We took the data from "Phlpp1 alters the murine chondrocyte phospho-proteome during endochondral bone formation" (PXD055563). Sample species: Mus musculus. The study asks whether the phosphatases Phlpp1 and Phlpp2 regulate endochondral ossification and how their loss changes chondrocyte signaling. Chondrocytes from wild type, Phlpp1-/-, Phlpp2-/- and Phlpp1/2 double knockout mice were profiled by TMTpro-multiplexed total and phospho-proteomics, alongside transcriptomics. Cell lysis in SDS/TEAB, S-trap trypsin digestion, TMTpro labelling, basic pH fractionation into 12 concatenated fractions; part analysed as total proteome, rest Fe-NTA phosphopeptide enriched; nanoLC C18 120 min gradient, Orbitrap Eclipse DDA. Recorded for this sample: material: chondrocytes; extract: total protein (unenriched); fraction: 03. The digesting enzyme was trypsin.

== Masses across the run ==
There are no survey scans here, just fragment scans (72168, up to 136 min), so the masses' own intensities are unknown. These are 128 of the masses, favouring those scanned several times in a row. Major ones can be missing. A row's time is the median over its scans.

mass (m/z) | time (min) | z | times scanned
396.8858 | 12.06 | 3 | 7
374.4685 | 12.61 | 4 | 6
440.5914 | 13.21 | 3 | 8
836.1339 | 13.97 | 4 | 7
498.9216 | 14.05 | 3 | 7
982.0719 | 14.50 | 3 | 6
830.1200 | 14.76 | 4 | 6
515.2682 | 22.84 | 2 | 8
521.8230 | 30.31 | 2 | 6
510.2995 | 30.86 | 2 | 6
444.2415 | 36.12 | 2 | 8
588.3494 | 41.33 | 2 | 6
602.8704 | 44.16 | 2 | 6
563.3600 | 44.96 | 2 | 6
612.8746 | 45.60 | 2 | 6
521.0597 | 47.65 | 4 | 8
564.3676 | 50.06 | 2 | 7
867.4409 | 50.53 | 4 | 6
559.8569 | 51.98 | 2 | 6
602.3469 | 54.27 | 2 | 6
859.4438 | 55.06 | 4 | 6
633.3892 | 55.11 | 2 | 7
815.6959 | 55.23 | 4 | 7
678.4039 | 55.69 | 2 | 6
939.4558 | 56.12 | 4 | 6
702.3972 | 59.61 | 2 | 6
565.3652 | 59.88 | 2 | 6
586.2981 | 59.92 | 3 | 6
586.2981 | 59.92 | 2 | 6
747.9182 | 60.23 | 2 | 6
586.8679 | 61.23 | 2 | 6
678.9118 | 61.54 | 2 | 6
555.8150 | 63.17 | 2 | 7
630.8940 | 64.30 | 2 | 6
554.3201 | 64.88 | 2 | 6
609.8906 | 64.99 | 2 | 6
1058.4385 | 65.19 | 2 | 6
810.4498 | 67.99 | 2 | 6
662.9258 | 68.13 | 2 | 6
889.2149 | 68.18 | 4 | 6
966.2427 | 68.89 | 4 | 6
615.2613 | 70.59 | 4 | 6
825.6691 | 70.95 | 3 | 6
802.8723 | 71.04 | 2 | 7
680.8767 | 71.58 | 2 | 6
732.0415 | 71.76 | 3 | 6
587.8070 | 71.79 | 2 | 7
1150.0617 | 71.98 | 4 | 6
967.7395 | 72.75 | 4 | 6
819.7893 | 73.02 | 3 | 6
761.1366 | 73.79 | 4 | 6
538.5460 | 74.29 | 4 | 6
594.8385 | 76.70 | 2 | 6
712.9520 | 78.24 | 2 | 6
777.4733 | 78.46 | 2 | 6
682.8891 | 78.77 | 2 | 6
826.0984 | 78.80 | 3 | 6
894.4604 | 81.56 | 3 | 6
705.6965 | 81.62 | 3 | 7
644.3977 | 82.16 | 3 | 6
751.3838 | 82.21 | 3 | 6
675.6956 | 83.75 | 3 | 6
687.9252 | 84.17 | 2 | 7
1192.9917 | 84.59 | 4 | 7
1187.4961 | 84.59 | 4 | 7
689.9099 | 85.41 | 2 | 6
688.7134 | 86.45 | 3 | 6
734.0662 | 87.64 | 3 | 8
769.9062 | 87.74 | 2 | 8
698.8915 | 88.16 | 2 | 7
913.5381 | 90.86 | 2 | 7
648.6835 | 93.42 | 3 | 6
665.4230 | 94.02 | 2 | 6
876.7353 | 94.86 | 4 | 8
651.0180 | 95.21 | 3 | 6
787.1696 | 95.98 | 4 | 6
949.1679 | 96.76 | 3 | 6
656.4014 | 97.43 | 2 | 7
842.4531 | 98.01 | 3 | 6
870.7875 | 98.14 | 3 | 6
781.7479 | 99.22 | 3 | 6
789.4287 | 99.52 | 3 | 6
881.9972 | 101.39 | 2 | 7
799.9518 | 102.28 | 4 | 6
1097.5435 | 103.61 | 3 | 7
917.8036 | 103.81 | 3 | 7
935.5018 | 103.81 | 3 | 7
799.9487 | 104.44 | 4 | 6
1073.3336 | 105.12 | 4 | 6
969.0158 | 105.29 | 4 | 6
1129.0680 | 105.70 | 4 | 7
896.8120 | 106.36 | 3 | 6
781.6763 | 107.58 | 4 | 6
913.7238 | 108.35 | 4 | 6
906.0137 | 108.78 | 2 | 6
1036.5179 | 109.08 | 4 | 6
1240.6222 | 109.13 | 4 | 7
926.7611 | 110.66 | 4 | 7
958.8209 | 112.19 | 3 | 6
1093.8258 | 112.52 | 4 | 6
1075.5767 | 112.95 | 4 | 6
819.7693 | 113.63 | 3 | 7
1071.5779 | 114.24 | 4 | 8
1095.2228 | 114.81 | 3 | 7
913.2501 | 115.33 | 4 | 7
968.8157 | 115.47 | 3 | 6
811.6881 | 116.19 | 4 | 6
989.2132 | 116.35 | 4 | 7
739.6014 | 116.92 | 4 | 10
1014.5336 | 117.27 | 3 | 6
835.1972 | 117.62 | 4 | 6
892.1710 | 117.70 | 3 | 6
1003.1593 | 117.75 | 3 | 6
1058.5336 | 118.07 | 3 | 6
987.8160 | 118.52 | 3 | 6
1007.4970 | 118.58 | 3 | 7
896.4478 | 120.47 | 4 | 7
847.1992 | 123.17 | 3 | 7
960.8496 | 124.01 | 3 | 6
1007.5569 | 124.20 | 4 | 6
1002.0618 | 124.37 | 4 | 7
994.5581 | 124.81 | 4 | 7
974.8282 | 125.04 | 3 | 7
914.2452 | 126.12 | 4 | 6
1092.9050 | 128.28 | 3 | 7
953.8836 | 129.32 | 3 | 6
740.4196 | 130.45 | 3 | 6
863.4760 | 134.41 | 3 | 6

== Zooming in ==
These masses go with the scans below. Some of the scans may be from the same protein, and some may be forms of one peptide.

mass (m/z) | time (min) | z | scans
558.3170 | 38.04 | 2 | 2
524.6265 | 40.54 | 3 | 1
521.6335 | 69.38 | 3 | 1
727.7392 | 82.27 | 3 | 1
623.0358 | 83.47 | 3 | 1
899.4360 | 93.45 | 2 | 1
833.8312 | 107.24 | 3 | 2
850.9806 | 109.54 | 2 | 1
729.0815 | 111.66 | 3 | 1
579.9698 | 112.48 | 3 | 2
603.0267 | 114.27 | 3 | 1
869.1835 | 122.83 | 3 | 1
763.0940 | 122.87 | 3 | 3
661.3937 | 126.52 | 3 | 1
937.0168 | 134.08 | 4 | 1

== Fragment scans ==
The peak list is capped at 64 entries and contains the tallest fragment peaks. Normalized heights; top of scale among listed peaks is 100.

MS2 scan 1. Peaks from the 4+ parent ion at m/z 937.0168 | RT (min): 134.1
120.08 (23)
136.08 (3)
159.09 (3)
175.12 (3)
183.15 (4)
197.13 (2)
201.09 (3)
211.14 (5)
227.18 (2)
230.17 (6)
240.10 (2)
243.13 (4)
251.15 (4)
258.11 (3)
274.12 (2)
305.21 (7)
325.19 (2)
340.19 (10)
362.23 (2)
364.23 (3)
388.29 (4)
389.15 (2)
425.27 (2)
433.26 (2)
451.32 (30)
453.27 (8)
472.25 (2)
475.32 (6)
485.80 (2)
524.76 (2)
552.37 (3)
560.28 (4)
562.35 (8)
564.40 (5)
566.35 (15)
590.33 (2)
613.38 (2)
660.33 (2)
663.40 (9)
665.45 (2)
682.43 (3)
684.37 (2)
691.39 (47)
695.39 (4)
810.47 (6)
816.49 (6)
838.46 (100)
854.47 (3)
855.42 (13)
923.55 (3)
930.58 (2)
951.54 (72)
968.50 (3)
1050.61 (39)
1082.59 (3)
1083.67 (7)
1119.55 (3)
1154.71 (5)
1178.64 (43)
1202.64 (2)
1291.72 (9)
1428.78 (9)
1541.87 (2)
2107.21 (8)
Identified fragments: 451.32 is y1+ +K(tmtpro), 566.35 is y2+ +D, 695.39 is y3+ +E, 855.42 is y4+ +C(cam), 968.50 is y5+ +L, 1178.64 is y7+ +PL, 1291.72 is y8+ +L, 1428.78 is y9+ +H, 1541.87 is y10+ +L, 2107.21 is y15+, 362.23 is b1+ +(tmtpro)-G, 475.32 is b2+ +I, 562.35 is b3+ +S, 691.39 is b4+ +E, 838.46 is b5+ +F, 951.54 is b6+ +I, 1050.61 is b7+ +V, 663.40 is a4+, 810.47 is a5+, 923.55 is a6+, 183.15 is internal-PL-CO, 201.09 is internal-AE, 211.14 is internal-PL, 227.18 is internal-II, 243.13 is internal-LE, 251.15 is internal-LH, 258.11 is internal-AAD, 274.12 is internal-LC(cam), 340.19 is internal-EPL, 364.23 is internal-ILH, 389.15 is internal-MAAD, 453.27 is internal-PLEI, 120.08 is F immonium, 305.21 is cleaved tag
Top hit: (tmtpro)-GISEFIVMAADAEPLEIILHLPLLC(cam)EDK(tmtpro) (prob. 0.99)
From: NHP2-like protein 1 (Snu13, Q9D0T1)

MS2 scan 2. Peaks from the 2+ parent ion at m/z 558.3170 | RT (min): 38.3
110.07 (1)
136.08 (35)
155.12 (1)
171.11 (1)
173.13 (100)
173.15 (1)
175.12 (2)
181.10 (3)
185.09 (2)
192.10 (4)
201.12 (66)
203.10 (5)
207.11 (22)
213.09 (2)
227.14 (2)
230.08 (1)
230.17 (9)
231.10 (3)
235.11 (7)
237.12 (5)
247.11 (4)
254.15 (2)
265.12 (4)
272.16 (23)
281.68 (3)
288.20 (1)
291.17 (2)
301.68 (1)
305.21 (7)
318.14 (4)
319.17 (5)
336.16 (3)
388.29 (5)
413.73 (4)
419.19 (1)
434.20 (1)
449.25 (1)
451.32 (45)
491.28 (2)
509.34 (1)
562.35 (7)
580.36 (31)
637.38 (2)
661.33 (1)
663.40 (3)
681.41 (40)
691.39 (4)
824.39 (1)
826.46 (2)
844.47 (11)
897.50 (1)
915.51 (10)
Identified fragments: 451.32 is y1+ +K(tmtpro), 580.36 is y2+ +E, 681.41 is y3+ +T, 844.47 is y4+ +Y, 915.51 is y5+ +A, 201.12 is b2+ +TV, 272.16 is b3+ +A, 562.35 is y2-H2O+, 663.40 is y3-H2O+, 826.46 is y4-H2O+, 413.73 is y4-H2O++, 897.50 is y5-H2O+, 449.25 is y5-H2O++, 254.15 is b3-H2O+, 173.13 is a2+, 171.11 is internal-VA, 203.10 is internal-TE-CO, 207.11 is internal-AY-CO, 213.09 is internal-TE-H2O, 231.10 is internal-TE, 235.11 is internal-AY, 237.12 is internal-YT-CO, 247.11 is internal-YT-H2O, 265.12 is internal-YT, 318.14 is internal-AYT-H2O, 336.16 is internal-AYT, 136.08 is Y immonium, 305.21 is cleaved tag
Top hit: TVAYTEK(tmtpro) (prob. 0.98)
From: Protein disulfide-isomerase A3 (Pdia3, P27773)

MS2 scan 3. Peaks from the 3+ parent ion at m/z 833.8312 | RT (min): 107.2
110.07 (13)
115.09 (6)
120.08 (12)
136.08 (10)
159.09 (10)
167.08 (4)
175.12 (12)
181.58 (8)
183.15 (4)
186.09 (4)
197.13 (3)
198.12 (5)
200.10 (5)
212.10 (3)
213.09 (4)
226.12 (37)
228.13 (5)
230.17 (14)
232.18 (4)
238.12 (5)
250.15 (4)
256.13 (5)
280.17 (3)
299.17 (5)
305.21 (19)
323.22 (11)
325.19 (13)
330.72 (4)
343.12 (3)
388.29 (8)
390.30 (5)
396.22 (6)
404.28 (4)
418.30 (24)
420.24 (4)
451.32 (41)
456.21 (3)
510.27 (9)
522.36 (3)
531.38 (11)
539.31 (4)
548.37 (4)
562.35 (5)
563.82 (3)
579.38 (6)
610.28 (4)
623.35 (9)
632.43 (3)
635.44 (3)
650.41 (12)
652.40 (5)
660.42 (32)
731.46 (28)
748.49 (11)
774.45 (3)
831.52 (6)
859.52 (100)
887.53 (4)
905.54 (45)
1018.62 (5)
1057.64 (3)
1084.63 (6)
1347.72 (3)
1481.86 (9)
Identified fragments: 451.32 is y1+ +K(tmtpro), 579.38 is y2+ +Q, 650.41 is y3+ +A, 905.54 is y6+ +PSA, 1018.62 is y7+ +L, 418.30 is b1+ +(tmtpro)-L, 531.38 is b2+ +L, 660.42 is b3+ +E, 731.46 is b4+ +A, 859.52 is b5+ +Q, 1084.63 is b7+ +PQ, 1481.86 is b11+, 562.35 is y2-NH3+, 887.53 is y6-H2O+, 390.30 is a1+, 632.43 is a3+, 831.52 is a5+, 186.09 is internal-AN, 198.12 is internal-QP-CO, 200.10 is internal-AQ, 226.12 is internal-QP, 228.13 is internal-QV, 238.12 is internal-PSA-H2O, 256.13 is internal-PSA, 299.17 is internal-QVA, 325.19 is internal-PQV, 396.22 is internal-PQVA, 510.27 is internal-PQVAN, 623.35 is internal-PQVANL, 305.21 is cleaved tag
Top hit: (tmtpro)-LLEAQPQVANLLPSAAQK(tmtpro) (prob. 0.99)
From: EH domain-binding protein 1 (Ehbp1, Q69ZW3)

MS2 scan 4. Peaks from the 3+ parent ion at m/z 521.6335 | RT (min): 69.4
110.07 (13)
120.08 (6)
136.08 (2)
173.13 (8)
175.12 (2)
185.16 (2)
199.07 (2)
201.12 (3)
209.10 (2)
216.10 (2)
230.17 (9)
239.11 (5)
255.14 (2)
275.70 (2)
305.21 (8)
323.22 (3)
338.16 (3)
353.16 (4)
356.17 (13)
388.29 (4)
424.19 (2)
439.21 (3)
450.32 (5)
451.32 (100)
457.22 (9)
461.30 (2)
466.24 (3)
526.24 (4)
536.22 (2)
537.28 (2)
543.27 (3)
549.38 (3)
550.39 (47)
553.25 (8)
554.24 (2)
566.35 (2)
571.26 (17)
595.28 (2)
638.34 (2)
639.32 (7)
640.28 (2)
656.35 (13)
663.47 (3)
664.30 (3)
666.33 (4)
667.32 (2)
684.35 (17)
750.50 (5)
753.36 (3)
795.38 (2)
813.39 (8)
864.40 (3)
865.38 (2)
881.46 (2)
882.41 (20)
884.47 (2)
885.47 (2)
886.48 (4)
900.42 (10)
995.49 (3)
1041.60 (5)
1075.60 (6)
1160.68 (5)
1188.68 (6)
Identified fragments: 451.32 is y1+ +K(tmtpro), 550.39 is y2+ +V, 275.70 is y2++, 663.47 is y3+ +L, 750.50 is y4+ +S, 356.17 is b3+ +FAH, 457.22 is b4+ +T, 571.26 is b5+ +N, 684.35 is b6+ +I, 813.39 is b7+ +E, 900.42 is b8+ +S, 338.16 is b3-H2O+, 439.21 is b4-H2O+, 553.25 is b5-H2O+, 554.24 is b5-NH3+, 666.33 is b6-H2O+, 667.32 is b6-NH3+, 795.38 is b7-H2O+, 882.41 is b8-H2O+, 995.49 is b9-H2O+, 543.27 is a5+, 656.35 is a6+, 173.13 is internal-SL-CO, 201.12 is internal-SL, 209.10 is internal-AH, 216.10 is internal-TN, 239.11 is internal-HT, 353.16 is internal-HTN, 424.19 is internal-AHTN, 466.24 is internal-HTNI, 110.07 is H immonium, 120.08 is F immonium, 305.21 is cleaved tag
Top hit: FAHTNIESLVK(tmtpro) (prob. 0.99)
From: Protein disulfide-isomerase A3 (Pdia3, P27773)

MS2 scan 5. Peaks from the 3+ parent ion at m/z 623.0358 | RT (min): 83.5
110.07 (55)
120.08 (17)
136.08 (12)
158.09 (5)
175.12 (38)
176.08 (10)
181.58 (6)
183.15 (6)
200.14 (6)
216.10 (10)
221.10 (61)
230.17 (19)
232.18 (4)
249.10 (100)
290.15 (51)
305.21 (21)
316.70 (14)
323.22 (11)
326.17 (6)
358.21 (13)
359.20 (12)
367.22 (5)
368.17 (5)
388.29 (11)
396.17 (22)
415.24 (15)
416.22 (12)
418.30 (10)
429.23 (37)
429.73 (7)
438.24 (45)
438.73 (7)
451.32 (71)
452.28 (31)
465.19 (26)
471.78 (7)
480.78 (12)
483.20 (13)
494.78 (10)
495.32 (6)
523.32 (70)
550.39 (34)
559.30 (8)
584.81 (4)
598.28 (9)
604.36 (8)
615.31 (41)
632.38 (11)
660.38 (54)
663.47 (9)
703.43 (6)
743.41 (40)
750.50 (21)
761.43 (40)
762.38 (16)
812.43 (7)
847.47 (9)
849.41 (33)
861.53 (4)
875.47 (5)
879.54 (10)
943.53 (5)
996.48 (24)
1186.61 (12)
Against scan 4, this peptide measures about 304.21 Da heavier. Recurring here: that scan's y1+, y2+, y3+ and y4+. Shifted by that mass: that scan's b3+ to 660.38, b4+ to 761.43, b5+ to 875.47.
Identified fragments: 451.32 is y1+ +K(tmtpro), 550.39 is y2+ +V, 663.47 is y3+ +L, 750.50 is y4+ +S, 879.54 is y5+ +E, 604.36 is y8++ +TNI, 452.28 is b1+ +(tmtpro)-F, 523.32 is b2+ +A, 660.38 is b3+ +H, 761.43 is b4+ +T, 875.47 is b5+ +N, 438.24 is b5++, 494.78 is b6++ +I, 559.30 is b7++ +E, 861.53 is y5-H2O+, 743.41 is b4-H2O+, 429.23 is b5-H2O++, 429.73 is b5-NH3++, 1186.61 is b8-H2O+, 495.32 is a2+, 632.38 is a3+, 847.47 is a5+, 216.10 is internal-TN, 110.07 is H immonium, 120.08 is F immonium, 305.21 is cleaved tag
Top hit: (tmtpro)-FAHTNIESLVK(tmtpro) (prob. 0.99)
From: Protein disulfide-isomerase A3 (Pdia3, P27773)

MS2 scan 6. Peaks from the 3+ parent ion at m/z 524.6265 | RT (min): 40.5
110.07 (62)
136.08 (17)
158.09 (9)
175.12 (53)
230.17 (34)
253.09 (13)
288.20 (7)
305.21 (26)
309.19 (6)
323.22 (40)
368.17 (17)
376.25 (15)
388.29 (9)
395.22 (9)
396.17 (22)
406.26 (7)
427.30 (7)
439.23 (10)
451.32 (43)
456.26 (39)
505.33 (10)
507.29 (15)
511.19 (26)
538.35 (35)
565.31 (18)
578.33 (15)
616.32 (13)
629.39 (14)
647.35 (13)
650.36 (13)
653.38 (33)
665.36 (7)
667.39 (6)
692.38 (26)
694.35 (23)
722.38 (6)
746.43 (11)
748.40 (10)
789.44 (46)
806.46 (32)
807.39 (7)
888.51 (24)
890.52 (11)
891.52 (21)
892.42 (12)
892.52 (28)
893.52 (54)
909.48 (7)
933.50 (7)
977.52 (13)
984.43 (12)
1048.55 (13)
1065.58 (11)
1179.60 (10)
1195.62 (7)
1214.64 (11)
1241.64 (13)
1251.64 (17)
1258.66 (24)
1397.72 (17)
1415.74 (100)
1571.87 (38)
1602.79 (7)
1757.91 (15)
Identified fragments: 175.12 is y1+ +R, 456.26 is y4+ +PPS, 806.46 is y7+ +PPR, 1065.58 is y10+ +AST, 376.25 is b1+ +(tmtpro)-A, 507.29 is b2+ +M, 578.33 is b3+ +A, 665.36 is b4+ +S, 158.09 is y1-NH3+, 439.23 is y4-NH3+, 692.38 is y6-NH3+, 789.44 is y7-NH3+, 395.22 is y7-NH3++, 977.52 is y9-NH3+, 1048.55 is y10-NH3+, 1179.60 is y11-NH3+, 647.35 is b4-H2O+, 748.40 is b5-H2O+, 1571.87 is precursor+, 305.21 is cleaved tag
Top hit: (tmtpro)-AMASTPPRPPSR (prob. 0.99)
From: Dual E2 ubiquitin-conjugating enzyme/E3 ubiquitin-protein ligase BIRC6 (Birc6, O88738)

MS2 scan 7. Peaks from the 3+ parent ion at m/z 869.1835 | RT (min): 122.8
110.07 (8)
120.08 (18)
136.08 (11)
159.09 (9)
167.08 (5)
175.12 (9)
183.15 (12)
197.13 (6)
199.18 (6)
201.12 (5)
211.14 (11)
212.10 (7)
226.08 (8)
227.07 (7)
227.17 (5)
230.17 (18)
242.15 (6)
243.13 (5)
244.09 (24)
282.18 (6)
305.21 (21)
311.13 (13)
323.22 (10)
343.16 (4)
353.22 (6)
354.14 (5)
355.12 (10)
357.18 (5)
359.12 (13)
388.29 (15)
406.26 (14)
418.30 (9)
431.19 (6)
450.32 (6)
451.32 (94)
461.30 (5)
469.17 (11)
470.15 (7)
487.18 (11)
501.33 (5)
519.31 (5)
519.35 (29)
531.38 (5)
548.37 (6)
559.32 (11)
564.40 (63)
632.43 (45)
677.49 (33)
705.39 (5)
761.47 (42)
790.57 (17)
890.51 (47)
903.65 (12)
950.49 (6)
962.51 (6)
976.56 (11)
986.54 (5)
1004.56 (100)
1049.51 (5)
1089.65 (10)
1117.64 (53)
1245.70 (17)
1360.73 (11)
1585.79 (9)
Identified fragments: 451.32 is y1+ +K(tmtpro), 564.40 is y2+ +I, 677.49 is y3+ +L, 790.57 is y4+ +L, 903.65 is y5+ +L, 406.26 is b1+ +(tmtpro)-T, 519.35 is b2+ +I, 632.43 is b3+ +L, 761.47 is b4+ +E, 890.51 is b5+ +E, 1004.56 is b6+ +N, 1117.64 is b7+ +I, 1245.70 is b8+ +Q, 1360.73 is b9+ +D, 501.33 is b2-H2O+, 986.54 is b6-H2O+, 1585.79 is b11-H2O+, 976.56 is a6+, 1089.65 is a7+, 199.18 is internal-IL-CO, 226.08 is internal-EN-H2O, 227.17 is internal-IL, 242.15 is internal-IQ, 243.13 is internal-LE, 244.09 is internal-EN, 343.16 is internal-QDV, 357.18 is internal-ENI, 359.12 is internal-DQD, 487.18 is internal-QDQD, 305.21 is cleaved tag
Top hit: (tmtpro)-TILEENIQDQDVLLLIK(tmtpro) (prob. 0.99)
From: Ubiquitin-associated domain-containing protein 1 (Ubac1, Q8VDI7)

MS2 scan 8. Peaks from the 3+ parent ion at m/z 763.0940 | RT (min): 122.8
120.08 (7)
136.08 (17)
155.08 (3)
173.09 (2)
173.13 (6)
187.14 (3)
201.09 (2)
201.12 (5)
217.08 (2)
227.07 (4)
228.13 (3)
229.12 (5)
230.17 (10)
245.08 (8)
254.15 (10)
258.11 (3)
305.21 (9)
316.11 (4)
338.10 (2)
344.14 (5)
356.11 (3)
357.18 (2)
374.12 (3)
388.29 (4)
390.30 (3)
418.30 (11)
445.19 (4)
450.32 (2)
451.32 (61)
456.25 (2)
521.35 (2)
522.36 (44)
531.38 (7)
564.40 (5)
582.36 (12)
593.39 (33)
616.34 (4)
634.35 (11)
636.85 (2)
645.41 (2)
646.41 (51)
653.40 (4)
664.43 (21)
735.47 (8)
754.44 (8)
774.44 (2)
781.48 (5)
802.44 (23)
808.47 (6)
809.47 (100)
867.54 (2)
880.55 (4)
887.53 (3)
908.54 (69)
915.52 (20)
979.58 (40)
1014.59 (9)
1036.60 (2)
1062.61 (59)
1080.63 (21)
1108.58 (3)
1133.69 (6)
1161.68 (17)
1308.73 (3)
Identified fragments: 451.32 is y1+ +K(tmtpro), 522.36 is y2+ +A, 593.39 is y3+ +A, 664.43 is y4+ +A, 735.47 is y5+ +A, 1108.58 is y8+ +EDE, 418.30 is b1+ +(tmtpro)-L, 531.38 is b2+ +L, 646.41 is b3+ +D, 809.47 is b4+ +Y, 908.54 is b5+ +V, 979.58 is b6+ +A, 1080.63 is b7+ +T, 1308.73 is b9+ +VE, 1062.61 is b7-H2O+, 1161.68 is b8-H2O+, 390.30 is a1+, 781.48 is a4+, 880.55 is a5+, 155.08 is internal-AT-H2O, 173.09 is internal-AT, 173.13 is internal-TV-CO, 201.09 is internal-EA, 201.12 is internal-TV, 217.08 is internal-ED-CO, 227.07 is internal-ED-H2O, 229.12 is internal-LD, 245.08 is internal-ED, 316.11 is internal-DEA, 344.14 is internal-VED, 356.11 is internal-EDE-H2O, 374.12 is internal-EDE, 445.19 is internal-TVED, 136.08 is Y immonium, 305.21 is cleaved tag
Top hit: (tmtpro)-LLDYVATVEDEAAAAK(tmtpro) (prob. 0.99)
From: Dual E2 ubiquitin-conjugating enzyme/E3 ubiquitin-protein ligase BIRC6 (Birc6, O88738)
Probably mixed in: (tmtpro)-NQSPAIVQEFLTAMK(tmtpro)/3 at m/z 762.43, with 582.36 is y2+, 634.35 is b3+, 653.40 is y3+, 754.44 is y4+, 802.44 is b5+, 915.52 is b6+, 1014.59 is b7+

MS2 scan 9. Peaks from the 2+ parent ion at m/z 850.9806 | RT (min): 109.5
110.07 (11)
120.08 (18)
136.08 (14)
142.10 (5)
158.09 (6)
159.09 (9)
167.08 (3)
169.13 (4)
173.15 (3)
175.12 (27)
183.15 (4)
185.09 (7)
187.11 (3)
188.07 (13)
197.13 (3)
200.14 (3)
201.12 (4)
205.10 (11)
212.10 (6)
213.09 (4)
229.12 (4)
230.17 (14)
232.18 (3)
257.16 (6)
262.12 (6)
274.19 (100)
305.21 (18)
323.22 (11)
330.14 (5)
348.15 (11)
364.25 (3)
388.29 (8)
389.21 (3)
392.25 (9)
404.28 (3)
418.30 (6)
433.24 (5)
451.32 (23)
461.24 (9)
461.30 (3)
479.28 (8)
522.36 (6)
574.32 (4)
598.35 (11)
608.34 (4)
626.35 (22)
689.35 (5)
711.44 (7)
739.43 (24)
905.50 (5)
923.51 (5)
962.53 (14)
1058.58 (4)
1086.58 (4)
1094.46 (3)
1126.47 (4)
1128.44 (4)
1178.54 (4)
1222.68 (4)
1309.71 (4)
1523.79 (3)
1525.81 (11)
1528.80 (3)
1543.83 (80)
Identified fragments: 175.12 is y1+ +R, 274.19 is y2+ +V, 389.21 is y3+ +D, 433.24 is y7++, 962.53 is y8+ +P, 1222.68 is y10+ +FL, 1309.71 is y11+ +S, 392.25 is b1+ +(tmtpro)-S, 479.28 is b2+ +S, 626.35 is b3+ +F, 739.43 is b4+ +L, 923.51 is b6+ +PS, 1086.58 is b7+ +Y, 158.09 is y1-NH3+, 257.16 is y2-NH3+, 1058.58 is y9-NH3+, 608.34 is b3-H2O+, 905.50 is b6-H2O+, 364.25 is a1+, 598.35 is a3+, 711.44 is a4+, 167.08 is internal-PS-H2O, 185.09 is internal-PS, 201.12 is internal-ID-CO, 229.12 is internal-ID, 330.14 is internal-PSY-H2O, 348.15 is internal-PSY, 461.24 is internal-LPSY, 574.32 is internal-PSYII, 689.35 is internal-PSYIID, 120.08 is F immonium, 136.08 is Y immonium, 305.21 is cleaved tag
Top hit: (tmtpro)-SSFLPSYIIDVR (prob. 0.99)
From: Cleavage and polyadenylation specificity factor subunit 1 (Cpsf1, Q9EPU4)

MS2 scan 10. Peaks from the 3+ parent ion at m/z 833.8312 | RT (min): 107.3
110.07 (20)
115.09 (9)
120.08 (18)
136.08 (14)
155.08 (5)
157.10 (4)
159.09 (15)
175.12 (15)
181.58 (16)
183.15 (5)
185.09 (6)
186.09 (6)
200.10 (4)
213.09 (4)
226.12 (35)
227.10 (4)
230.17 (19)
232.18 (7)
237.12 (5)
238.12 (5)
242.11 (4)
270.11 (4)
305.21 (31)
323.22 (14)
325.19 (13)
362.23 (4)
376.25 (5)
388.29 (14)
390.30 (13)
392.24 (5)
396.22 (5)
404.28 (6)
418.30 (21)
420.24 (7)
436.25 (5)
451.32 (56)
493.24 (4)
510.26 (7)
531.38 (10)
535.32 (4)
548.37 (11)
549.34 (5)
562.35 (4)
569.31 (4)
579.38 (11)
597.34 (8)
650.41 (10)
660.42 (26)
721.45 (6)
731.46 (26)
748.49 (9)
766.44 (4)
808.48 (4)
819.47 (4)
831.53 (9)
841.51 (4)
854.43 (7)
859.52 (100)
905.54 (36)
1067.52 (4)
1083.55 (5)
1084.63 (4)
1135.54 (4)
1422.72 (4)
The same precursor as scan 3 and at about the same time. The peaks in common include that scan's b3+, b4+, b5+, b7+, y1+, y2+, y3+ and y6+.
Identified fragments: 451.32 is y1+ +K(tmtpro), 579.38 is y2+ +Q, 650.41 is y3+ +A, 721.45 is y4+ +A, 808.48 is y5+ +S, 905.54 is y6+ +P, 418.30 is b1+ +(tmtpro)-L, 531.38 is b2+ +L, 660.42 is b3+ +E, 731.46 is b4+ +A, 859.52 is b5+ +Q, 1084.63 is b7+ +PQ, 562.35 is y2-NH3+, 841.51 is b5-H2O+, 390.30 is a1+, 831.53 is a5+, 157.10 is internal-PS-CO, 185.09 is internal-PS, 186.09 is internal-AN, 200.10 is internal-AQ, 226.12 is internal-QP, 325.19 is internal-PQV, 396.22 is internal-PQVA, 510.26 is internal-PQVAN, 305.21 is cleaved tag
Top hit: (tmtpro)-LLEAQPQVANLLPSAAQK(tmtpro) (prob. 0.99)
From: EH domain-binding protein 1 (Ehbp1, Q69ZW3)

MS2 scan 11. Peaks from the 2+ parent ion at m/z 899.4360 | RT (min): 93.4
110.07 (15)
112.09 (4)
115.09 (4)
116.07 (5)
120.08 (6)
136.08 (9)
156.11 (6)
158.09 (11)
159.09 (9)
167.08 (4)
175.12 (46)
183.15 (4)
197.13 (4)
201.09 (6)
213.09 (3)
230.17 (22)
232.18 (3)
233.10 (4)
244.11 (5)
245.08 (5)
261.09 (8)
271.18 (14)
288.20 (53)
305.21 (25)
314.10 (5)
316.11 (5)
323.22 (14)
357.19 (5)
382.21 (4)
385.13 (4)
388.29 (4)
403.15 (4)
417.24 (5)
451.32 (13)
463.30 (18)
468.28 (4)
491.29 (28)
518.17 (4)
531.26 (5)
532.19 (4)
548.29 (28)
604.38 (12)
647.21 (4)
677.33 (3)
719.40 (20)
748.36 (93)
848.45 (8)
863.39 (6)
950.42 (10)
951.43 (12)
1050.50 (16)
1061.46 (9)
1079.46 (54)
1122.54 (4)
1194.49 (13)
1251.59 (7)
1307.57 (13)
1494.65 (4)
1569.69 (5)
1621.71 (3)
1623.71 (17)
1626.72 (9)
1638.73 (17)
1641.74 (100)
Identified fragments: 175.12 is y1+ +R, 288.20 is y2+ +L, 417.24 is y3+ +E, 548.29 is y4+ +M, 677.33 is y5+ +E, 748.36 is y6+ +A, 863.39 is y7+ +D, 950.42 is y8+ +S, 1079.46 is y9+ +E, 1194.49 is y10+ +D, 1307.57 is y11+ +L, 491.29 is b1+ +(tmtpro)-W, 604.38 is b2+ +L, 719.40 is b3+ +D, 848.45 is b4+ +E, 1050.50 is b6+ +SD, 158.09 is y1-NH3+, 271.18 is y2-NH3+, 531.26 is y4-NH3+, 1061.46 is y9-H2O+, 463.30 is a1+, 201.09 is internal-AE, 233.10 is internal-EM-CO, 245.08 is internal-DE, 261.09 is internal-EM, 316.11 is internal-DAE, 403.15 is internal-ESDA, 112.09 is R-NH3 immonium, 159.09 is W immonium, 305.21 is cleaved tag, 951.43 is y8+ 13C
Top hit: (tmtpro)-WLDESDAEMELR (prob. 0.99)
From: Very-long-chain (3R)-3-hydroxyacyl-CoA dehydratase 3 (Hacd3, Q8K2C9)

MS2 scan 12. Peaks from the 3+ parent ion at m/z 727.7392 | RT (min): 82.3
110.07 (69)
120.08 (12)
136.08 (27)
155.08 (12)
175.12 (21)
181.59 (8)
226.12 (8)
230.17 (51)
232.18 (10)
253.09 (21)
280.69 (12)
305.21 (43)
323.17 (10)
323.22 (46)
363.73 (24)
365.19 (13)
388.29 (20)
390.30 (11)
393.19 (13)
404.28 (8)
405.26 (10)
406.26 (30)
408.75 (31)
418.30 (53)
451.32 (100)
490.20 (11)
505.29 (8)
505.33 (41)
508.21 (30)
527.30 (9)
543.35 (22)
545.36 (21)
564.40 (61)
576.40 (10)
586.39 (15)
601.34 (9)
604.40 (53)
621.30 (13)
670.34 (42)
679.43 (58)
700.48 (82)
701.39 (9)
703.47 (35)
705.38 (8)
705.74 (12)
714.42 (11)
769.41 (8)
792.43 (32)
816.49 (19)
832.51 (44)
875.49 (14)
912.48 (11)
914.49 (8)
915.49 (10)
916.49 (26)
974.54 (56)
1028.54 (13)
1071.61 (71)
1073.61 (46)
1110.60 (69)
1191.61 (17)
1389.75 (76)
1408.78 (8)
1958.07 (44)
Identified fragments: 451.32 is y1+ +K(tmtpro), 564.40 is y2+ +L, 679.43 is y3+ +D, 816.49 is y4+ +H, 408.75 is y4++, 1071.61 is y7+ +PGT, 418.30 is b1+ +(tmtpro)-L, 505.33 is b2+ +S, 604.40 is b3+ +V, 703.47 is b4+ +V, 832.51 is b5+ +E, 1110.60 is b7+ +YD, 527.30 is y7-H2O++, 586.39 is b3-H2O+, 390.30 is a1+, 576.40 is a3+, 155.08 is internal-PG, 253.09 is internal-HD, 393.19 is internal-PGTH, 508.21 is internal-PGTHD, 621.30 is internal-PGTHDL, 110.07 is H immonium, 136.08 is Y immonium, 305.21 is cleaved tag
Top hit: (tmtpro)-LSVVEYDPGTHDLK(tmtpro) (prob. 0.99)
From: Cleavage and polyadenylation specificity factor subunit 1 (Cpsf1, Q9EPU4)

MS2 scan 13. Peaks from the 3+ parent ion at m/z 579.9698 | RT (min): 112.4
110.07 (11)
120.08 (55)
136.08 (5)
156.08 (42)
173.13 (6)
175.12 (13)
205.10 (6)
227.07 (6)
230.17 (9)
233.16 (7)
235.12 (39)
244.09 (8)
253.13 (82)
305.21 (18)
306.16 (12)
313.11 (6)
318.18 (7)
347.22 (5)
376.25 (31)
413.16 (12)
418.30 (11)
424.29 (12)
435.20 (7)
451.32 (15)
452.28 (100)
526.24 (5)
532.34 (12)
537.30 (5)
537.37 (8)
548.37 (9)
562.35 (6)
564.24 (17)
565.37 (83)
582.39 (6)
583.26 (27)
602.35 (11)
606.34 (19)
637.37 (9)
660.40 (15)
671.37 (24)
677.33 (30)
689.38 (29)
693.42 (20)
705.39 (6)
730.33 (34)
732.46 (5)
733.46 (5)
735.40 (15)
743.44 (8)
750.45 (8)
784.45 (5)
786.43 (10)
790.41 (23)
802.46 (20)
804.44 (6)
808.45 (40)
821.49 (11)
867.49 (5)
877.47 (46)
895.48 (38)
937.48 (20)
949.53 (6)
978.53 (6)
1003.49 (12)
Identified fragments: 156.08 is y1+ +H, 253.13 is y2+ +P, 413.16 is y3+ +C(cam), 526.24 is y4+ +L, 583.26 is y5+ +G, 730.33 is y6+ +F, 452.28 is b1+ +(tmtpro)-F, 565.37 is b2+ +I, 693.42 is b3+ +Q, 808.45 is b4+ +D, 895.48 is b5+ +S, 235.12 is y2-H2O+, 877.47 is b5-H2O+, 424.29 is a1+, 537.37 is a2+, 867.49 is a5+, 205.10 is internal-FG, 244.09 is internal-QD, 318.18 is internal-IFG, 110.07 is H immonium, 120.08 is F immonium, 305.21 is cleaved tag
Top hit: (tmtpro)-FIQDSIFGLC(cam)PH (prob. 0.99)
From: Protein disulfide-isomerase A3 (Pdia3, P27773)

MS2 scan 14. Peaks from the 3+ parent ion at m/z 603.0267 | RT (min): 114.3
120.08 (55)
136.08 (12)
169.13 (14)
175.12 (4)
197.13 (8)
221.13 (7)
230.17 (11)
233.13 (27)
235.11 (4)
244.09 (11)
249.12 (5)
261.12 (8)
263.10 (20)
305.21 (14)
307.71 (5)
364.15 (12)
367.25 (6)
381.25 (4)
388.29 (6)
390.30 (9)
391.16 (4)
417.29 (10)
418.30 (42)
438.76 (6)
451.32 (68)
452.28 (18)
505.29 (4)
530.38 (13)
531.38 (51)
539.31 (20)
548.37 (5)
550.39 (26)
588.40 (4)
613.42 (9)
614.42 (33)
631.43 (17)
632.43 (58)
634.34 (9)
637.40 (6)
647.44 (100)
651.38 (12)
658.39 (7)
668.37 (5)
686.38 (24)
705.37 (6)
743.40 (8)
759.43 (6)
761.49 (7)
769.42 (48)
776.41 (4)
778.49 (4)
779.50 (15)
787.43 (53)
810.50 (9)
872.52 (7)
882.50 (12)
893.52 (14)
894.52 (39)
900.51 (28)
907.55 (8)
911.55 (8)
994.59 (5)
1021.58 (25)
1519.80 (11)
Identified fragments: 451.32 is y1+ +K(tmtpro), 550.39 is y2+ +V, 647.44 is y3+ +P, 810.50 is y4+ +Y, 907.55 is y5+ +P, 452.28 is b1+ +(tmtpro)-F, 539.31 is b2+ +S, 686.38 is b3+ +F, 787.43 is b4+ +T, 900.51 is b5+ +L, 668.37 is b3-H2O+, 769.42 is b4-H2O+, 882.50 is b5-H2O+, 658.39 is a3+, 759.43 is a4+, 872.52 is a5+, 169.13 is internal-PV-CO, 197.13 is internal-PV, 221.13 is internal-FT-CO, 233.13 is internal-PY-CO, 235.11 is internal-SF, 249.12 is internal-FT, 261.12 is internal-PY, 120.08 is F immonium, 136.08 is Y immonium, 305.21 is cleaved tag
Top hit: (tmtpro)-FSFTLPYPVK(tmtpro) (prob. 0.99)
From: Very-long-chain (3R)-3-hydroxyacyl-CoA dehydratase 3 (Hacd3, Q8K2C9)

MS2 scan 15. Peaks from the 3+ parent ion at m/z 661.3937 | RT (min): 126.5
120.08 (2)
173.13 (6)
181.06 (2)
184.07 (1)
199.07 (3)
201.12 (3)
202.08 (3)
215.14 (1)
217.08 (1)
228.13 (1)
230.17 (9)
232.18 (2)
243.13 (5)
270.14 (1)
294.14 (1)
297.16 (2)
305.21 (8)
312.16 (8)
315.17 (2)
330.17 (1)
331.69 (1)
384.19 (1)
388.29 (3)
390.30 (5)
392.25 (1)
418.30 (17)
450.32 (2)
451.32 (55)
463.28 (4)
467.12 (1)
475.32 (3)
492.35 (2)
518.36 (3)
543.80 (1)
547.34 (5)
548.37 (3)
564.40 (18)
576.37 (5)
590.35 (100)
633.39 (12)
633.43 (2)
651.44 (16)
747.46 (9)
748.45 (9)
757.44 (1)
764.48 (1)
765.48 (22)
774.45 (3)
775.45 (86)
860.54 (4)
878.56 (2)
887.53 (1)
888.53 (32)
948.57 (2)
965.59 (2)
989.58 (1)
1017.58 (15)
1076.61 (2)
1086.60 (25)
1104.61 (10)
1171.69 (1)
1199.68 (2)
Identified fragments: 451.32 is y1+ +K(tmtpro), 564.40 is y2+ +I, 651.44 is y3+ +S, 765.48 is y4+ +N, 878.56 is y5+ +I, 965.59 is y6+ +S, 418.30 is b1+ +(tmtpro)-L, 547.34 is b2+ +E, 775.45 is b4+ +DI, 888.53 is b5+ +L, 1017.58 is b6+ +E, 1104.61 is b7+ +S, 633.43 is y3-H2O+, 747.46 is y4-H2O+, 748.45 is y4-NH3+, 948.57 is y6-NH3+, 757.44 is b4-H2O+, 1086.60 is b7-H2O+, 1199.68 is b8-H2O+, 390.30 is a1+, 860.54 is a5+, 989.58 is a6+, 1076.61 is a7+, 173.13 is internal-SI-CO, 184.07 is internal-NS-H2O, 199.07 is internal-ES-H2O, 201.12 is internal-SI, 202.08 is internal-NS, 215.14 is internal-LE-CO, 217.08 is internal-ES, 228.13 is internal-IN, 243.13 is internal-LE, 297.16 is internal-SIN-H2O, 312.16 is internal-LES-H2O, 315.17 is internal-SIN, 330.17 is internal-LES, 305.21 is cleaved tag
Top hit: (tmtpro)-LEDILESINSIK(tmtpro) (prob. 0.99)
From: Transmembrane emp24 domain-containing protein 5 (Tmed5, Q9CXE7)

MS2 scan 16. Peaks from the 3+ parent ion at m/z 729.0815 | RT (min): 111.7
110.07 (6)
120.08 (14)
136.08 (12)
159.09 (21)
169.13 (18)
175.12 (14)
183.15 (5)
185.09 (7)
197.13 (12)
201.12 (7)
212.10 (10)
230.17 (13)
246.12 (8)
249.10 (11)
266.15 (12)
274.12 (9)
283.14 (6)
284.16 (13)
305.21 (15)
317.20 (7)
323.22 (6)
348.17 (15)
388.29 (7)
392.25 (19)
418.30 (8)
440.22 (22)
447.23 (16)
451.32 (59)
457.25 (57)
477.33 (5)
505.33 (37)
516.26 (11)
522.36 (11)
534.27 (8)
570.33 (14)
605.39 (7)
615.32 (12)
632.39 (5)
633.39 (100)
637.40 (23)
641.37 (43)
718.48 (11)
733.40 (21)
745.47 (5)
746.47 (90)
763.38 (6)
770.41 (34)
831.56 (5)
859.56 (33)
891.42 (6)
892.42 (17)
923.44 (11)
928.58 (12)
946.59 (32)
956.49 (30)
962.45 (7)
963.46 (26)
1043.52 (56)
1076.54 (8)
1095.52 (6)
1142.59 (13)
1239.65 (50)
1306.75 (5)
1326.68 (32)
Identified fragments: 175.12 is y1+ +R, 457.25 is y4+ +PNA, 570.33 is y5+ +I, 641.37 is y6+ +A, 770.41 is y7+ +E, 956.49 is y8+ +W, 1043.52 is y9+ +S, 1142.59 is y10+ +V, 1239.65 is y11+ +P, 1326.68 is y12+ +S, 392.25 is b1+ +(tmtpro)-S, 505.33 is b2+ +I, 633.39 is b3+ +Q, 746.47 is b4+ +L, 859.56 is b5+ +I, 946.59 is b6+ +S, 440.22 is y4-NH3+, 928.58 is b6-H2O+, 477.33 is a2+, 605.39 is a3+, 718.48 is a4+, 831.56 is a5+, 169.13 is internal-PV-CO, 185.09 is internal-SP, 197.13 is internal-PV, 201.12 is internal-IS, 212.10 is internal-PN, 246.12 is internal-SW-CO, 266.15 is internal-SPV-H2O, 274.12 is internal-SW, 283.14 is internal-PNA, 284.16 is internal-SPV, 159.09 is W immonium, 305.21 is cleaved tag
Top hit: (tmtpro)-SIQLISPVSWEAIPNAR (prob. 0.99)
From: Cleavage and polyadenylation specificity factor subunit 1 (Cpsf1, Q9EPU4)

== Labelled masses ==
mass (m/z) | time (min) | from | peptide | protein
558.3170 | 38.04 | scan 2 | TVAYTEK(tmtpro) | Pdia3
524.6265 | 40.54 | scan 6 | (tmtpro)-AMASTPPRPPSR | Birc6
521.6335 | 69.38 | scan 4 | FAHTNIESLVK(tmtpro) | Pdia3
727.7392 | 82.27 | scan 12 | (tmtpro)-LSVVEYDPGTHDLK(tmtpro) | Cpsf1
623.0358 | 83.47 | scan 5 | (tmtpro)-FAHTNIESLVK(tmtpro) | Pdia3
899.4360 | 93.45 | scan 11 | (tmtpro)-WLDESDAEMELR | Hacd3
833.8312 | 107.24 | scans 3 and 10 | (tmtpro)-LLEAQPQVANLLPSAAQK(tmtpro) | Ehbp1
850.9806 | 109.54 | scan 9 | (tmtpro)-SSFLPSYIIDVR | Cpsf1
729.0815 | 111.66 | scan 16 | (tmtpro)-SIQLISPVSWEAIPNAR | Cpsf1
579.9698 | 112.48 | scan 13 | (tmtpro)-FIQDSIFGLC(cam)PH | Pdia3
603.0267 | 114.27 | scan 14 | (tmtpro)-FSFTLPYPVK(tmtpro) | Hacd3
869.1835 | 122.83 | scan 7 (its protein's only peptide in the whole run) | (tmtpro)-TILEENIQDQDVLLLIK(tmtpro) | Ubac1 (rests on one peptide)
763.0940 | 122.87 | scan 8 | (tmtpro)-LLDYVATVEDEAAAAK(tmtpro) | Birc6
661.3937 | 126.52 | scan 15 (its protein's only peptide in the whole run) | (tmtpro)-LEDILESINSIK(tmtpro) | Tmed5 (rests on one peptide)
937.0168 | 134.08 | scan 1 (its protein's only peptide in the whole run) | (tmtpro)-GISEFIVMAADAEPLEIILHLPLLC(cam)EDK(tmtpro) | Snu13 (rests on one peptide)

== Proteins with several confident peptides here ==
- Scans 2, 4, 5 and 13: 3 peptides of Protein disulfide-isomerase A3 (Pdia3, P27773). These scans cover residues 184-194, 219-225 and 235-246 of its 505 residues.
- Scans 6 and 8: 2 peptides of Dual E2 ubiquitin-conjugating enzyme/E3 ubiquitin-protein ligase BIRC6 (Birc6, O88738). These scans cover residues 2192-2207 and 3950-3961 of its 4882 residues.
- Scans 9, 12 and 16: 3 peptides of Cleavage and polyadenylation specificity factor subunit 1 (Cpsf1, Q9EPU4). These scans cover residues 103-116, 183-194 and 1073-1089 of its 1441 residues.
- Scans 11 and 14: 2 peptides of Very-long-chain (3R)-3-hydroxyacyl-CoA dehydratase 3 (Hacd3, Q8K2C9). These scans cover residues 110-121 and 310-319 of its 362 residues.